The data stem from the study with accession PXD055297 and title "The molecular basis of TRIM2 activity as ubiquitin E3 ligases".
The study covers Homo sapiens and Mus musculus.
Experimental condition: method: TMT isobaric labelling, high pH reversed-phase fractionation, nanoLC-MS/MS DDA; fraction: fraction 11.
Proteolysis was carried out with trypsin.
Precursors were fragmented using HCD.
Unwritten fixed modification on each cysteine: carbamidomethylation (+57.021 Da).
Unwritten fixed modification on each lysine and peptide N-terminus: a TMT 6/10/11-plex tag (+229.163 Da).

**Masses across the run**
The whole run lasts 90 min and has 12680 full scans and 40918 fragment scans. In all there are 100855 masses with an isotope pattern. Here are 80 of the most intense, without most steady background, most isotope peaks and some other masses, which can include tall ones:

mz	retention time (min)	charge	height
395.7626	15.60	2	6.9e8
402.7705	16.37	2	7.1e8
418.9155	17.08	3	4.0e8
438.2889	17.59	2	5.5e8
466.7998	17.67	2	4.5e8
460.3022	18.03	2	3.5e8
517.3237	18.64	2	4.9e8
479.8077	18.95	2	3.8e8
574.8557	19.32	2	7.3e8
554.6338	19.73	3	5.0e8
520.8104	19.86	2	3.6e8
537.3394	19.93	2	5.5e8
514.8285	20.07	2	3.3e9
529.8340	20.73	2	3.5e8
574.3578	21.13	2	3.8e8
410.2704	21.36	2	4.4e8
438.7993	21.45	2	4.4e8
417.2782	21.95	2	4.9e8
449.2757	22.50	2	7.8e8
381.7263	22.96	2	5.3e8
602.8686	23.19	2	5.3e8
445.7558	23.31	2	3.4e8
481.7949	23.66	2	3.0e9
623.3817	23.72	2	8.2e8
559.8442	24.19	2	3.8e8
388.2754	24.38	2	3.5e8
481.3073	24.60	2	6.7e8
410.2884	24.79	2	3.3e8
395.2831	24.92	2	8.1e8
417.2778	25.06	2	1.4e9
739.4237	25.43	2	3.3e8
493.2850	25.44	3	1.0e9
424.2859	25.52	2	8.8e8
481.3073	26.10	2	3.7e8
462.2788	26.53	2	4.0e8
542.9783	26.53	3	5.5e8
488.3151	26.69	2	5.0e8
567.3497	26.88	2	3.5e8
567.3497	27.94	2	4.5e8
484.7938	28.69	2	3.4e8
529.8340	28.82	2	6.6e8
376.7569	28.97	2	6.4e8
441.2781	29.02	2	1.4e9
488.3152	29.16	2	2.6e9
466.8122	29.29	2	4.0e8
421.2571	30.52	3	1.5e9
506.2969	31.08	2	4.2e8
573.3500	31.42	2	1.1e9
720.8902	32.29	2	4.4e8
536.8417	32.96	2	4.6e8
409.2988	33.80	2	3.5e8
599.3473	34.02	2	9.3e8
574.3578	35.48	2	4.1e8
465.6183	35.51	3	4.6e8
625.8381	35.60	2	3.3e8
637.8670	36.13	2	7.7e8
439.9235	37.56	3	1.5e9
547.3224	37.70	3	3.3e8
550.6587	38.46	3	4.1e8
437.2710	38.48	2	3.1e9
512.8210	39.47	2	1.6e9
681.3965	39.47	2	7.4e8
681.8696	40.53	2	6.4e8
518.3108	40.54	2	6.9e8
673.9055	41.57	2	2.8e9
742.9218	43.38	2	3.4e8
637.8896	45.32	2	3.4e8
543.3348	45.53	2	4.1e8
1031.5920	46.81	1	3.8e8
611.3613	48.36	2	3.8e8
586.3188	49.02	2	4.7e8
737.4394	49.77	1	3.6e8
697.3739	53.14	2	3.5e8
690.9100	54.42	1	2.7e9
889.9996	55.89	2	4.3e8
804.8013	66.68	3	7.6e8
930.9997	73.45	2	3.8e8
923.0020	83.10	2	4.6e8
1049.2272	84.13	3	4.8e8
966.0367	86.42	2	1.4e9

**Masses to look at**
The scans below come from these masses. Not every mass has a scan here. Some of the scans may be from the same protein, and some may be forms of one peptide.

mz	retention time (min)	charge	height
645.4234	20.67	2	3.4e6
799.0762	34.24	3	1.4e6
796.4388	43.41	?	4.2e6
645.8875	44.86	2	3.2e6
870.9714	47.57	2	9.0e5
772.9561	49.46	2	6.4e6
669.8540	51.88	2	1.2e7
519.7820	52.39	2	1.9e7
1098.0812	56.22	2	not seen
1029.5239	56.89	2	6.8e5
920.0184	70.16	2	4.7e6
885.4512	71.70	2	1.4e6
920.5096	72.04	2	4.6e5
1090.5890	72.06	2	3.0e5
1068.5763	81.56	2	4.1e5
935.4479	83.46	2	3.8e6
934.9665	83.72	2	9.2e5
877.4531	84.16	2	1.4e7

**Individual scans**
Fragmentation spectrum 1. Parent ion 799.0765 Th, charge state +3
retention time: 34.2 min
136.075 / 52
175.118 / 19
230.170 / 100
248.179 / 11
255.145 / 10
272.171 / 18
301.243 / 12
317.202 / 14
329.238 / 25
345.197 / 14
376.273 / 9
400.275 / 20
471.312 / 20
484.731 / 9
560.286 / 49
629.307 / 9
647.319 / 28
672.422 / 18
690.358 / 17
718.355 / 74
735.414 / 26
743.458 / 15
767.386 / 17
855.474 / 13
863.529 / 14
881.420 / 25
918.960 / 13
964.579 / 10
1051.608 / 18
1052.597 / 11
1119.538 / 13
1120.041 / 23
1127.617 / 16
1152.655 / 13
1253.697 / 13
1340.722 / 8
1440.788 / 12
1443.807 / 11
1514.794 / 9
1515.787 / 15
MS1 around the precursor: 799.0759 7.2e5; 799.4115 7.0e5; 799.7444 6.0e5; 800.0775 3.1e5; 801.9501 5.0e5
Ion assignments: 175.118 (y(1)), 272.171 (y(2)), 863.529 (y(5)), 964.579 (y(6)), 1051.608 (y(7)), 1152.655 (y(8)), 1253.697 (y(9)), 1514.794 (y(12)), 317.202 (b(1)), 560.286 (b(3)), 647.319 (b(4)), 718.355 (b(5)), 881.420 (b(6)), 255.145 (y(2)-NH3), 629.307 (b(4)-H2O), 690.358 (a(5)), 136.075 (imm. Y), 230.170 (whole tag), 1515.787 (y(12) isotope)
Sequences that fit: {"SQDSAYSSSTTSTSFKPR": "very strong"}
From: Histone-lysine N-methyltransferase SETD1A (Setd1a, E9PYH6)

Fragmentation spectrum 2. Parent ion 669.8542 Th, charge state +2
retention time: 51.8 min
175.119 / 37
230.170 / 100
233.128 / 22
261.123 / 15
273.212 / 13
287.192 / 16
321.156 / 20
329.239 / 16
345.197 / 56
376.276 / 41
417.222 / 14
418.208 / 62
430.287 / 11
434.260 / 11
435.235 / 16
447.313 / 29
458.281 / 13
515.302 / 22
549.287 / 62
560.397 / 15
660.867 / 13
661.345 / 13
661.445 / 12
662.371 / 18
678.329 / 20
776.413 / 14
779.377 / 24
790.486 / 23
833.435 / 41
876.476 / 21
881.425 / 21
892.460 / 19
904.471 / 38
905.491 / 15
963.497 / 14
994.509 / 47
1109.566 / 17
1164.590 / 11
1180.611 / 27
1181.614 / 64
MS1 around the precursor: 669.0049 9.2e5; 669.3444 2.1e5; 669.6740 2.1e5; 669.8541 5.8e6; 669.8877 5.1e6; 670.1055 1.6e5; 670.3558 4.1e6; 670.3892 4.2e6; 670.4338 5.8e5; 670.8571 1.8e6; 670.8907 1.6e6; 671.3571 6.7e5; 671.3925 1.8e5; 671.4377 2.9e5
Ion assignments: 175.119 (y(1)), 435.235 (y(3)), 881.425 (y(8)), 994.509 (y(9)), 345.197 (b(1)), 458.281 (b(2)), 515.302 (b(3)), 662.371 (b(4)), 776.413 (b(5)), 833.435 (b(6)), 904.471 (b(7)), 1164.590 (b(9)), 321.156 (y(2)-NH3), 417.222 (y(3)-H2O), 418.208 (y(3)-NH3), 430.287 (a(2)), 876.476 (a(7)), 661.345 (prec-NH3 2+), 233.128 (int(PY-CO)), 261.123 (int(PY)), 230.170 (whole tag)
Sequences that fit: {"DLGFNGAPYR": "very strong"}
From: FACT complex subunit SPT16 (Supt16h, Q920B9)

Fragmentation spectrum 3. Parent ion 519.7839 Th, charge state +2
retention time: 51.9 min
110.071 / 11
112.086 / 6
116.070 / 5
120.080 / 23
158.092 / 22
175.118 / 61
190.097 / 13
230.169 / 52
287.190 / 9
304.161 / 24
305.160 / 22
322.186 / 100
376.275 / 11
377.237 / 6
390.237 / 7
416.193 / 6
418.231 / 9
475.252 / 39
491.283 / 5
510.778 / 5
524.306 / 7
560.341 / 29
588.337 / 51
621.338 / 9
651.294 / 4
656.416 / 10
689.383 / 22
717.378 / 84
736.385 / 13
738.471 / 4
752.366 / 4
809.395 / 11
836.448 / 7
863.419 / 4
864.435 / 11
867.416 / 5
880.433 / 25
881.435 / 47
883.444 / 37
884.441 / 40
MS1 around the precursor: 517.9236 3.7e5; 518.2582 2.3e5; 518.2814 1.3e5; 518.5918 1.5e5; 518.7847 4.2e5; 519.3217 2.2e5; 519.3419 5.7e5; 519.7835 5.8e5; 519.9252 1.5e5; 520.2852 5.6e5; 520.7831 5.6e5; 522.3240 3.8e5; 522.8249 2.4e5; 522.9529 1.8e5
Ion assignments: 175.118 (y(1)), 322.186 (y(2)), 621.338 (y(5)), 287.190 (b(1)), 418.231 (b(2)), 475.252 (b(3)), 588.337 (b(4)), 717.378 (b(5)), 158.092 (y(1)-NH3), 305.160 (y(2)-NH3), 390.237 (a(2)), 560.341 (a(4)), 689.383 (a(5)), 510.778 (prec-H2O 2+), 112.086 (imm. R-NH3), 120.080 (imm. F), 230.169 (whole tag)
Sequences that fit: {"GMGIEFR": "very strong"}
From: FACT complex subunit SPT16 (Supt16h, Q920B9)

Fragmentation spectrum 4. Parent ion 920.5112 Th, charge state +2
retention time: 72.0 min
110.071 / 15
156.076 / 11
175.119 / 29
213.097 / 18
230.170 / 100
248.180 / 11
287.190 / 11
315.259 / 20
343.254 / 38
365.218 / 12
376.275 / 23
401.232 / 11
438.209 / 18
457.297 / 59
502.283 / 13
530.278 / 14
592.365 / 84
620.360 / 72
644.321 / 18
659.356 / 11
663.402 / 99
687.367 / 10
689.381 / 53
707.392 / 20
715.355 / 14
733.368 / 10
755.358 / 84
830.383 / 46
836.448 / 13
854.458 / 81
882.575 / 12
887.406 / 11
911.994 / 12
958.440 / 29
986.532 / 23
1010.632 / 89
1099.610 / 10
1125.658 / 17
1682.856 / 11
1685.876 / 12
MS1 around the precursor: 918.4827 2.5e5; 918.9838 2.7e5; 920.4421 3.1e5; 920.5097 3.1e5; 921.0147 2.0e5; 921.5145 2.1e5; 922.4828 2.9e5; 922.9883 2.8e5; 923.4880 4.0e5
Ion assignments: 175.119 (y(1)), 882.575 (y(8)), 1010.632 (y(10)), 1125.658 (y(11)), 287.190 (b(1)), 401.232 (b(2)), 530.278 (b(3)), 644.321 (b(4)), 715.355 (b(5)), 830.383 (b(6)), 887.406 (b(7)), 958.440 (b(8)), 502.283 (a(3)), 911.994 (prec-NH3 2+), 230.170 (whole tag)
Sequences that fit: {"GNENAN(+0.98)GAPAITLLVR": "very strong"}
From: FACT complex subunit SPT16 (Supt16h, Q920B9)

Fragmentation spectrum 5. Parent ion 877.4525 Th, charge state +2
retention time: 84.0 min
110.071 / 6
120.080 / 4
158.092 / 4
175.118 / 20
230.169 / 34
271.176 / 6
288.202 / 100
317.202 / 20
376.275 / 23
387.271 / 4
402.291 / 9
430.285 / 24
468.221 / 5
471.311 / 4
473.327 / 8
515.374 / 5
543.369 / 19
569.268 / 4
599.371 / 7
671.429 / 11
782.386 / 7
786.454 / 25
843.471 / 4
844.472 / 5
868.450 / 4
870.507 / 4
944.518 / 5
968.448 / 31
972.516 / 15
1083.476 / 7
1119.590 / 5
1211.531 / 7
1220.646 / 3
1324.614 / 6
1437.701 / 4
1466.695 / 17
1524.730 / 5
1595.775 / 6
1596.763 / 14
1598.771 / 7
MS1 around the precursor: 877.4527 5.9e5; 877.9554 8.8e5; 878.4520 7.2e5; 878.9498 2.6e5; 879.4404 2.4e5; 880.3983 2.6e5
Ion assignments: 175.118 (y(1)), 288.202 (y(2)), 782.386 (y(6)), 968.448 (y(8)), 1083.476 (y(9)), 1211.531 (y(10)), 1324.614 (y(11)), 1437.701 (y(12)), 317.202 (b(1)), 430.285 (b(2)), 543.369 (b(3)), 671.429 (b(4)), 786.454 (b(5)), 843.471 (b(6)), 972.516 (b(7)), 1119.590 (b(8)), 1466.695 (b(11)), 158.092 (y(1)-NH3), 271.176 (y(2)-NH3), 402.291 (a(2)), 515.374 (a(3)), 944.518 (a(7)), 868.450 (prec-H2O 2+), 120.080 (imm. F), 230.169 (whole tag)
Sequences that fit: {"SLLQDGEFTMDLR": "very strong"}
From: Profilin-1 (Pfn1, P62962)

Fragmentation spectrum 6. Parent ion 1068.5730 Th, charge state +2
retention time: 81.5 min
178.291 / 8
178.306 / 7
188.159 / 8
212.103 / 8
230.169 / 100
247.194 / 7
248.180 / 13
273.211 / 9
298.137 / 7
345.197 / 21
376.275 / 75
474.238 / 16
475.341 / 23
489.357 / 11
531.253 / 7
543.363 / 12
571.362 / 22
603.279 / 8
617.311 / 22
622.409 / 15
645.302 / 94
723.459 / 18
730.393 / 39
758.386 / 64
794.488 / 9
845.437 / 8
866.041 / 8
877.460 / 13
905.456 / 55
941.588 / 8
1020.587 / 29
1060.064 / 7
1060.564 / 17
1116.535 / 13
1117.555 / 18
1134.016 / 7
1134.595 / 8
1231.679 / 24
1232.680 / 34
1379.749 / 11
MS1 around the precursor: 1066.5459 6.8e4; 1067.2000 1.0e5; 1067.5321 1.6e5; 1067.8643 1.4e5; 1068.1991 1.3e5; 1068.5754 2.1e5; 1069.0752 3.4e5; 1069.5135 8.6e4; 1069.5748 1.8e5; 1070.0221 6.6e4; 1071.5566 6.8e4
Ion assignments: 376.275 (y(1)), 475.341 (y(2)), 622.409 (y(3)), 723.459 (y(4)), 794.488 (y(5)), 1020.587 (y(7)), 1231.679 (y(9)), 345.197 (b(1)), 474.238 (b(2)), 531.253 (b(3)), 645.302 (b(4)), 758.386 (b(5)), 905.456 (b(6)), 1116.535 (b(8)), 617.311 (a(4)), 730.393 (a(5)), 877.460 (a(6)), 1060.064 (prec-NH3 2+), 212.103 (int(PN)), 298.137 (int(PEA)), 230.169 (whole tag), 1060.564 (prec-NH3 2+ isotope), 1232.680 (y(9) isotope)
Sequences that fit: {"N(+0.98)EGNIFPNPEATFVK": "very strong"}
From: FACT complex subunit SPT16 (Supt16h, Q920B9)

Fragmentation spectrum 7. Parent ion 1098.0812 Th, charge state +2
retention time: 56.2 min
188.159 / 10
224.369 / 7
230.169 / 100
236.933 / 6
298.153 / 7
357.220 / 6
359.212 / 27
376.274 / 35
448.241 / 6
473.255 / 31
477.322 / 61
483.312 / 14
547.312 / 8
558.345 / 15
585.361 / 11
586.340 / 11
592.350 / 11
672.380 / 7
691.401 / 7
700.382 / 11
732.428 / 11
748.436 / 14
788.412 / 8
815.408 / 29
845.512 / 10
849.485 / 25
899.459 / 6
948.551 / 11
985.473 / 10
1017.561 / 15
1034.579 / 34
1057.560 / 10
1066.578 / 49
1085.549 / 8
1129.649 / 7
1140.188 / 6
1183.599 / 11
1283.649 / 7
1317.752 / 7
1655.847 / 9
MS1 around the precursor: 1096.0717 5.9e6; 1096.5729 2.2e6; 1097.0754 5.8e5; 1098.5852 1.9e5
Ion assignments: 376.274 (y(1)), 477.322 (y(2)), 592.350 (y(3)), 748.436 (y(5)), 849.485 (y(6)), 948.551 (y(7)), 359.212 (b(1)), 473.255 (b(2)), 586.340 (b(3)), 700.382 (b(4)), 815.408 (b(5)), 985.473 (b(7)-CH4SO), 558.345 (a(3)), 230.169 (whole tag)
Sequences that fit: {"ENLNDM(+15.99)SVVVTGVDTK": "very strong"}
From: Armadillo repeat containing, X-linked 4 (Armcx4, E9PWM3)

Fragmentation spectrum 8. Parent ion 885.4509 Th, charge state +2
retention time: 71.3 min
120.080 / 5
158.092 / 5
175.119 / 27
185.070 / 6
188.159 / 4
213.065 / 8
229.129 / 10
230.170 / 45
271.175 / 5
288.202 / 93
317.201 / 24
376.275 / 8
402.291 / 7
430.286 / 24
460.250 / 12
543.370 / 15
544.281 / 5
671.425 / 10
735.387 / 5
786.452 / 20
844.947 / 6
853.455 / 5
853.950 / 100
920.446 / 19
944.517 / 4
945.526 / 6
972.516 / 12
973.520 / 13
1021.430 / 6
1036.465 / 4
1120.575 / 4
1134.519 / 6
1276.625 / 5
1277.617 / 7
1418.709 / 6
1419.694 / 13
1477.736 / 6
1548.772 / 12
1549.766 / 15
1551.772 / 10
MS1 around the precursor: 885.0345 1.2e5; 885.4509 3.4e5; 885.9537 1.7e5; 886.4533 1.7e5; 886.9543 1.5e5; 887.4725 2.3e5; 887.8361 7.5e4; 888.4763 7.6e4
Against scan 5, the neutral mass is about 16.00 Da heavier. The peaks in common include that scan's b(1), b(2), b(3), b(4), b(5), b(7), y(1) and y(2).
Ion assignments: 175.119 (y(1)), 288.202 (y(2)), 317.201 (b(1)), 430.286 (b(2)), 543.370 (b(3)), 671.425 (b(4)), 786.452 (b(5)), 972.516 (b(7)), 158.092 (y(1)-NH3), 271.175 (y(2)-NH3), 920.446 (y(8)-CH4SO), 402.291 (a(2)), 944.517 (a(7)), 853.455 (prec-CH4SO 2+), 120.080 (imm. F), 230.170 (whole tag), 973.520 (b(7) isotope)
Sequences that fit: {"SLLQDGEFTM(+15.99)DLR": "very strong"}
From: Profilin-1 (Pfn1, P62962)

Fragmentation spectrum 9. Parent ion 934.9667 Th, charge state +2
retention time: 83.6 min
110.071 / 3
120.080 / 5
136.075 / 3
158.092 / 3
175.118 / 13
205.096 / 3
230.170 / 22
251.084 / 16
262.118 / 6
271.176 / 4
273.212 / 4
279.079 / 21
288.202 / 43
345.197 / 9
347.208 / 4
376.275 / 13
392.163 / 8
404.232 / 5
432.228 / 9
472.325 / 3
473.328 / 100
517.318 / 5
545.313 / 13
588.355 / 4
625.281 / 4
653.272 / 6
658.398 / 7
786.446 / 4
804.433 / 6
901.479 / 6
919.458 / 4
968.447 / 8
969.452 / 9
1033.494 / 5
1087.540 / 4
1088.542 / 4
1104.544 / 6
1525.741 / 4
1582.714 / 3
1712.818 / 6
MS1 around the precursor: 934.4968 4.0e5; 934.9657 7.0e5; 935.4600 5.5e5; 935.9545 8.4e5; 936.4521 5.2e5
Against scan 5, the neutral mass is about 115.03 Da heavier. The peaks in common include that scan's y(1), y(2) and y(8). Moved by the same mass: scan 5's b(1) to 432.228 (b(2) here), b(2) to 545.313 (b(3) here), b(3) to 658.398 (b(4) here), b(4) to 786.446 (b(5) here), b(5) to 901.479 (b(6) here).
Ion assignments: 175.118 (y(1)), 288.202 (y(2)), 968.447 (y(8)), 345.197 (b(1)), 432.228 (b(2)), 545.313 (b(3)), 658.398 (b(4)), 786.446 (b(5)), 901.479 (b(6)), 1087.540 (b(8)), 158.092 (y(1)-NH3), 271.176 (y(2)-NH3), 404.232 (a(2)), 517.318 (a(3)), 120.080 (imm. F), 230.170 (whole tag), 1088.542 (b(8) isotope)
Sequences that fit: {"DSLLQDGEFTMDLR": "very strong"}
From: Profilin-1 (Pfn1, P62962)

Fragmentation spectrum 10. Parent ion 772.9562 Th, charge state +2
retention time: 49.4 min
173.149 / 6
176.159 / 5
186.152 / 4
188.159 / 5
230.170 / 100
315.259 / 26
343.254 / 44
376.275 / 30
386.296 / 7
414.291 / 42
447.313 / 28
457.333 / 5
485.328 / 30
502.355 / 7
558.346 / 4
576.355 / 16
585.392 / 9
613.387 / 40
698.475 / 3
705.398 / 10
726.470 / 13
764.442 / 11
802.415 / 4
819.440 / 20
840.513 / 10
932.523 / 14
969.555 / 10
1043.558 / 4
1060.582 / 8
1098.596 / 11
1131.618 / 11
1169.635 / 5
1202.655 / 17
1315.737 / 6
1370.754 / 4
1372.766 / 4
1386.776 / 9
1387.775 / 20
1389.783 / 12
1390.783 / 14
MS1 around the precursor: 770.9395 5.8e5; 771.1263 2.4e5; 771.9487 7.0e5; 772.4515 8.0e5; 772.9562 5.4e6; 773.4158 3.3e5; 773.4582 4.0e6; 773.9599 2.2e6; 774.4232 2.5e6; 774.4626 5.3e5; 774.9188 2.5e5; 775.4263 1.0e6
Ion assignments: 376.275 (y(1)), 447.313 (y(2)), 576.355 (y(3)), 705.398 (y(4)), 819.440 (y(5)), 932.523 (y(6)), 1060.582 (y(7)), 1131.618 (y(8)), 1202.655 (y(9)), 343.254 (b(1)), 414.291 (b(2)), 485.328 (b(3)), 613.387 (b(4)), 726.470 (b(5)), 840.513 (b(6)), 969.555 (b(7)), 1098.596 (b(8)), 1169.635 (b(9)), 558.346 (y(3)-H2O), 802.415 (y(5)-NH3), 1043.558 (y(7)-NH3), 315.259 (a(1)), 386.296 (a(2)), 457.333 (a(3)), 585.392 (a(4)), 698.475 (a(5)), 764.442 (prec-NH3 2+), 230.170 (whole tag)
Sequences that fit: {"LAAQLNEEAK": "very strong"}
From: FACT complex subunit SPT16 (Supt16h, Q920B9)

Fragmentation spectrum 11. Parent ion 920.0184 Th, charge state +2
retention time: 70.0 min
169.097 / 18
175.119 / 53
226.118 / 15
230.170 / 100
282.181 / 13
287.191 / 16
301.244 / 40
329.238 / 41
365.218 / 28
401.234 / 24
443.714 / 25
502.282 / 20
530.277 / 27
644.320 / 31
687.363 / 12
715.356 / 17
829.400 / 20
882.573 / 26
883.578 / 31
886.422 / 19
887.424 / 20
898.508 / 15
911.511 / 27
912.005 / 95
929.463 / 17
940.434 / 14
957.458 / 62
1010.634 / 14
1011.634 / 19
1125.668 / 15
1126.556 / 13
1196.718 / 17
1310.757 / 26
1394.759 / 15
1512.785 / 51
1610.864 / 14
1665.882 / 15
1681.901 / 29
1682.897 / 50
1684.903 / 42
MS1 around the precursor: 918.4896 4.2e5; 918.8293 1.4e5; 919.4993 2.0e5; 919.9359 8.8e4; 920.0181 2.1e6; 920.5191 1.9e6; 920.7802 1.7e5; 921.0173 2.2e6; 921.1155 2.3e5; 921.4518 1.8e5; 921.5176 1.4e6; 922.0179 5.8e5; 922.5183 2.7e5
Compared with scan 4, this peptide measures about 0.99 Da lighter. Recurring here: scan 4's b(1), b(2), b(3), b(4), b(5), y(1), y(8) and y(10). Moved by the same mass: scan 4's b(6) to 829.400, b(7) to 886.422, b(8) to 957.458.
Ion assignments: 175.119 (y(1)), 882.573 (y(8)), 1010.634 (y(10)), 287.191 (b(1)), 401.234 (b(2)), 530.277 (b(3)), 644.320 (b(4)), 715.356 (b(5)), 829.400 (b(6)), 886.422 (b(7)), 957.458 (b(8)), 940.434 (b(8)-NH3), 502.282 (a(3)), 687.363 (a(5)), 929.463 (a(8)), 911.511 (prec-NH3 2+), 226.118 (int(GAP)), 282.181 (int(PAI)), 230.170 (whole tag), 887.424 (b(7) isotope)
Sequences that fit: {"GNENANGAPAITLLVR": "very strong"}
From: FACT complex subunit SPT16 (Supt16h, Q920B9)

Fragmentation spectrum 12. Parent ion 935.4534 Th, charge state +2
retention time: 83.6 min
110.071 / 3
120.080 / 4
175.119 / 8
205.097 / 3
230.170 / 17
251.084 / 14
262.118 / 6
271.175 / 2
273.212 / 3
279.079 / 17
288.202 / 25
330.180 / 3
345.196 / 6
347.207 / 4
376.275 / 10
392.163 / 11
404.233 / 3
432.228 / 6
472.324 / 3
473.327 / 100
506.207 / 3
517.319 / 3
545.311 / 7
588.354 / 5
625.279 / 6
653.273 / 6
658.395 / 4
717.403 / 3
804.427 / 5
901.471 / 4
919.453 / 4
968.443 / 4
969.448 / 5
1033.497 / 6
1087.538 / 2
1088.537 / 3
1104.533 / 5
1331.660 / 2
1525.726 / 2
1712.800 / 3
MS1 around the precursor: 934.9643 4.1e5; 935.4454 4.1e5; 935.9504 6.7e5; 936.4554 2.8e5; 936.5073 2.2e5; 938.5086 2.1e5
Ion assignments: 175.119 (y(1)), 288.202 (y(2)), 968.443 (y(8)), 1525.726 (y(13)), 345.196 (b(1)), 432.228 (b(2)), 545.311 (b(3)), 658.395 (b(4)), 1088.537 (b(8)), 271.175 (y(2)-NH3), 404.233 (a(2)), 517.319 (a(3)), 120.080 (imm. F), 230.170 (whole tag), 969.448 (y(8) isotope)
Sequences that fit: {"DSLLQ(+0.98)DGEFTMDLR": "weak", "DSLLQDGEFTMDLR via the M+1 peak": "very weak"}
A deamidated peptide is hard to tell from a heavier isotope of the unmodified one.
From: Profilin-1 (Pfn1, P62962), if the peptide is right

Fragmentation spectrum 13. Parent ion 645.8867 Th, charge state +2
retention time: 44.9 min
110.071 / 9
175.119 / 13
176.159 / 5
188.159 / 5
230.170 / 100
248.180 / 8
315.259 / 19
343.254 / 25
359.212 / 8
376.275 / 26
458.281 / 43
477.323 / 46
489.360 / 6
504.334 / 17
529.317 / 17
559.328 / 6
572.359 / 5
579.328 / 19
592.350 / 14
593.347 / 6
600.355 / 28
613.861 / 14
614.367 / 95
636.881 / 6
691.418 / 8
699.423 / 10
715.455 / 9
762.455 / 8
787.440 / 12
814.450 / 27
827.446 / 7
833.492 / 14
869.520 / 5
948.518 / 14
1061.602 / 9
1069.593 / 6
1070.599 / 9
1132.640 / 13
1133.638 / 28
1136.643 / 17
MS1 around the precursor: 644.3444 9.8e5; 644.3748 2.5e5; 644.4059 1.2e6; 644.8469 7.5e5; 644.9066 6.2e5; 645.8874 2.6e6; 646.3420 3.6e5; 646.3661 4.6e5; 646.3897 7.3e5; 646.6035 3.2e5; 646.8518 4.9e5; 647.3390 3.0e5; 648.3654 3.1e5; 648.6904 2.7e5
Ion assignments: 376.275 (y(1)), 477.323 (y(2)), 592.350 (y(3)), 691.418 (y(4)), 762.455 (y(5)), 833.492 (y(6)), 948.518 (y(7)), 343.254 (b(1)), 458.281 (b(2)), 529.317 (b(3)), 600.355 (b(4)), 699.423 (b(5)), 814.450 (b(6)), 315.259 (a(1)), 572.359 (a(4)), 636.881 (prec-H2O 2+), 230.170 (whole tag)
Sequences that fit: {"LDAAVDTK": "very strong"}
From: Armadillo repeat containing, X-linked 4 (Armcx4, E9PWM3)

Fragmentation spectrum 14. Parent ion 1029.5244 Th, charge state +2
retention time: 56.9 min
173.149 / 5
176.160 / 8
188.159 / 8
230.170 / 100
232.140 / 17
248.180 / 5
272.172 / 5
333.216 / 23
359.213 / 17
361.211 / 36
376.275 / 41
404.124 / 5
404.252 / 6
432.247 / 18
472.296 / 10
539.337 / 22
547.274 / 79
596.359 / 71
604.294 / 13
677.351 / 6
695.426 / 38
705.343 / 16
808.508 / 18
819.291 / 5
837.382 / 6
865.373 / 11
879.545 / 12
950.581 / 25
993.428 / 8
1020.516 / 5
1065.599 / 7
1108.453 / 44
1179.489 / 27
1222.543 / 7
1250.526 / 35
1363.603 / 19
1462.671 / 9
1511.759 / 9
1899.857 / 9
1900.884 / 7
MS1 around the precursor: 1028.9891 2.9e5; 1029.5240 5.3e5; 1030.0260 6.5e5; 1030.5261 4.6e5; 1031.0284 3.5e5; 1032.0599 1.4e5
Ion assignments: 376.275 (y(1)), 539.337 (y(2)), 596.359 (y(3)), 695.426 (y(4)), 808.508 (y(5)), 879.545 (y(6)), 950.581 (y(7)), 1065.599 (y(8)), 677.351 (y(10) 2+), 1511.759 (y(12)), 361.211 (b(1)), 432.247 (b(2)), 547.274 (b(3)), 604.294 (b(4)), 705.343 (b(5)), 865.373 (b(6)), 993.428 (b(7)), 1108.453 (b(8)), 1179.489 (b(9)), 1250.526 (b(10)), 1363.603 (b(11)), 1462.671 (b(12)), 333.216 (a(1)), 404.252 (a(2)), 1020.516 (prec-H2O 2+), 404.124 (int(CQD)), 230.170 (whole tag)
Sequences that fit: {"MADGTCQDAAIVGYK": "very strong"}
From: Profilin-1 (Pfn1, P62962)

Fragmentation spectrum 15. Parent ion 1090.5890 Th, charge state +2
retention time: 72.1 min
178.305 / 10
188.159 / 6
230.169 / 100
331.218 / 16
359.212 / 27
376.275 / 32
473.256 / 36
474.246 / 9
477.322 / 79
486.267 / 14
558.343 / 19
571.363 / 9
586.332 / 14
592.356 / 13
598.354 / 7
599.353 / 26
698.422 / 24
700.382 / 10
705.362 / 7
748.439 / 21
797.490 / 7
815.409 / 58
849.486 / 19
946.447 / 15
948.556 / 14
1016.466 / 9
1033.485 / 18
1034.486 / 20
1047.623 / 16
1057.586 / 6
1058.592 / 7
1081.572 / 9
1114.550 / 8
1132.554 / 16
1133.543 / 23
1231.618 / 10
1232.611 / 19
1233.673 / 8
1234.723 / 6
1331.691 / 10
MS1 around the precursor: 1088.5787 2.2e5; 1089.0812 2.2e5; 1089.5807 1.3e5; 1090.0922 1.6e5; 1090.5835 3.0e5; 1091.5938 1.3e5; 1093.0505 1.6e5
Ion assignments: 376.275 (y(1)), 477.322 (y(2)), 748.439 (y(5)), 849.486 (y(6)), 948.556 (y(7)), 1047.623 (y(8)), 359.212 (b(1)), 473.256 (b(2)), 700.382 (b(4)), 815.409 (b(5)), 946.447 (b(6)), 1033.485 (b(7)), 1132.554 (b(8)), 1231.618 (b(9)), 331.218 (a(1)), 558.343 (a(3)), 1081.572 (prec-NH3 2+), 230.169 (whole tag), 1034.486 (b(7) isotope), 1232.611 (b(9) isotope)
Sequences that fit: {"ENLNDMSVVVTGVDTK via the M+1 peak": "very strong"}
From: Armadillo repeat containing, X-linked 4 (Armcx4, E9PWM3)

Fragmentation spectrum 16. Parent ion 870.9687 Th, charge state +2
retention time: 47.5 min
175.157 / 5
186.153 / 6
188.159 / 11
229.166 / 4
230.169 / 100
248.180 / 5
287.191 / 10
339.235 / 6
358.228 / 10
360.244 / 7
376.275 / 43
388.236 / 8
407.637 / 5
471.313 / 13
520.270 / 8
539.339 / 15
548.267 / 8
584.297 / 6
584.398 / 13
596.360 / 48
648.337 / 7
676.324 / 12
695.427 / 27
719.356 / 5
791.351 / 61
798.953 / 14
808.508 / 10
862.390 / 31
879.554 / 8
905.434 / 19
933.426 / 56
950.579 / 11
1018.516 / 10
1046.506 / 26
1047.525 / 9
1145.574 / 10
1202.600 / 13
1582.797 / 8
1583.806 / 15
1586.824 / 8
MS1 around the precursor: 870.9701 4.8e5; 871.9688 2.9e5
Compared with scan 14, this peptide measures about 317.11 Da lighter. Recurring here: that scan's y(1), y(2), y(3), y(4), y(5), y(6) and y(7). Shifted by that mass: scan 14's b(4) to 287.191 (b(1) here), b(5) to 388.236 (b(2) here), b(6) to 548.267 (b(3) here), b(7) to 676.324 (b(4) here), b(8) to 791.351 (b(5) here).
Ion assignments: 376.275 (y(1)), 539.339 (y(2)), 596.360 (y(3)), 695.427 (y(4)), 808.508 (y(5)), 879.554 (y(6)), 950.579 (y(7)), 287.191 (b(1)), 388.236 (b(2)), 548.267 (b(3)), 676.324 (b(4)), 791.351 (b(5)), 862.390 (b(6)), 933.426 (b(7)), 1046.506 (b(8)), 1145.574 (b(9)), 1202.600 (b(10)), 719.356 (y(11)-NH3 2+), 360.244 (a(2)), 520.270 (a(3)), 905.434 (a(7)), 1018.516 (a(8)), 230.169 (whole tag)
Sequences that fit: {"GTCQDAAIVGYK": "very strong"}
From: Profilin-1 (Pfn1, P62962)

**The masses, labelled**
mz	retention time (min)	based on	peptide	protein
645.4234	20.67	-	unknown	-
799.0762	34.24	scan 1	SQDSAYSSSTTSTSFKPR	Setd1a
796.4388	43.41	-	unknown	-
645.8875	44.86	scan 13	LDAAVDTK	Armcx4
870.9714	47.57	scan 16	GTCQDAAIVGYK	Pfn1
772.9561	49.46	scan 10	LAAQLNEEAK	Supt16h
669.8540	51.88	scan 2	DLGFNGAPYR	Supt16h
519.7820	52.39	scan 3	GMGIEFR	Supt16h
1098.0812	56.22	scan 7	ENLNDM(+15.99)SVVVTGVDTK	Armcx4
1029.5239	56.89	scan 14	MADGTCQDAAIVGYK	Pfn1
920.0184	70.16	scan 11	GNENANGAPAITLLVR	Supt16h
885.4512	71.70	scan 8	SLLQDGEFTM(+15.99)DLR	Pfn1
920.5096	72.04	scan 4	GNENAN(+0.98)GAPAITLLVR	Supt16h
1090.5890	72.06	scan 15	ENLNDMSVVVTGVDTK via the M+1 peak	Armcx4
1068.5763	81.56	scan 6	N(+0.98)EGNIFPNPEATFVK	Supt16h
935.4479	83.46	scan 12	DSLLQ(+0.98)DGEFTMDLR (only a guess)	Pfn1, if the peptide is right
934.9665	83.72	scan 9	DSLLQDGEFTMDLR	Pfn1
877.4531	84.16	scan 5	SLLQDGEFTMDLR	Pfn1

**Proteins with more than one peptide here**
- Scans 2, 3, 4, 6, 10 and 11: 5 peptides of FACT complex subunit SPT16 (Supt16h, Q920B9). These scans cover residues 93-108, 351-357, 481-490, 582-596 and 803-812 of its 1047 residues.
- Scans 5, 8, 9, 14 and 16: 4 peptides of Profilin-1 (Pfn1, P62962). These scans cover residues 12-26 and 76-89 of its 140 residues. Scan 12 may belong here too.
- Scans 7, 13 and 15: 2 peptides of Armadillo repeat containing, X-linked 4 (Armcx4, E9PWM3). These scans cover residues 256-279 of its 2356 residues.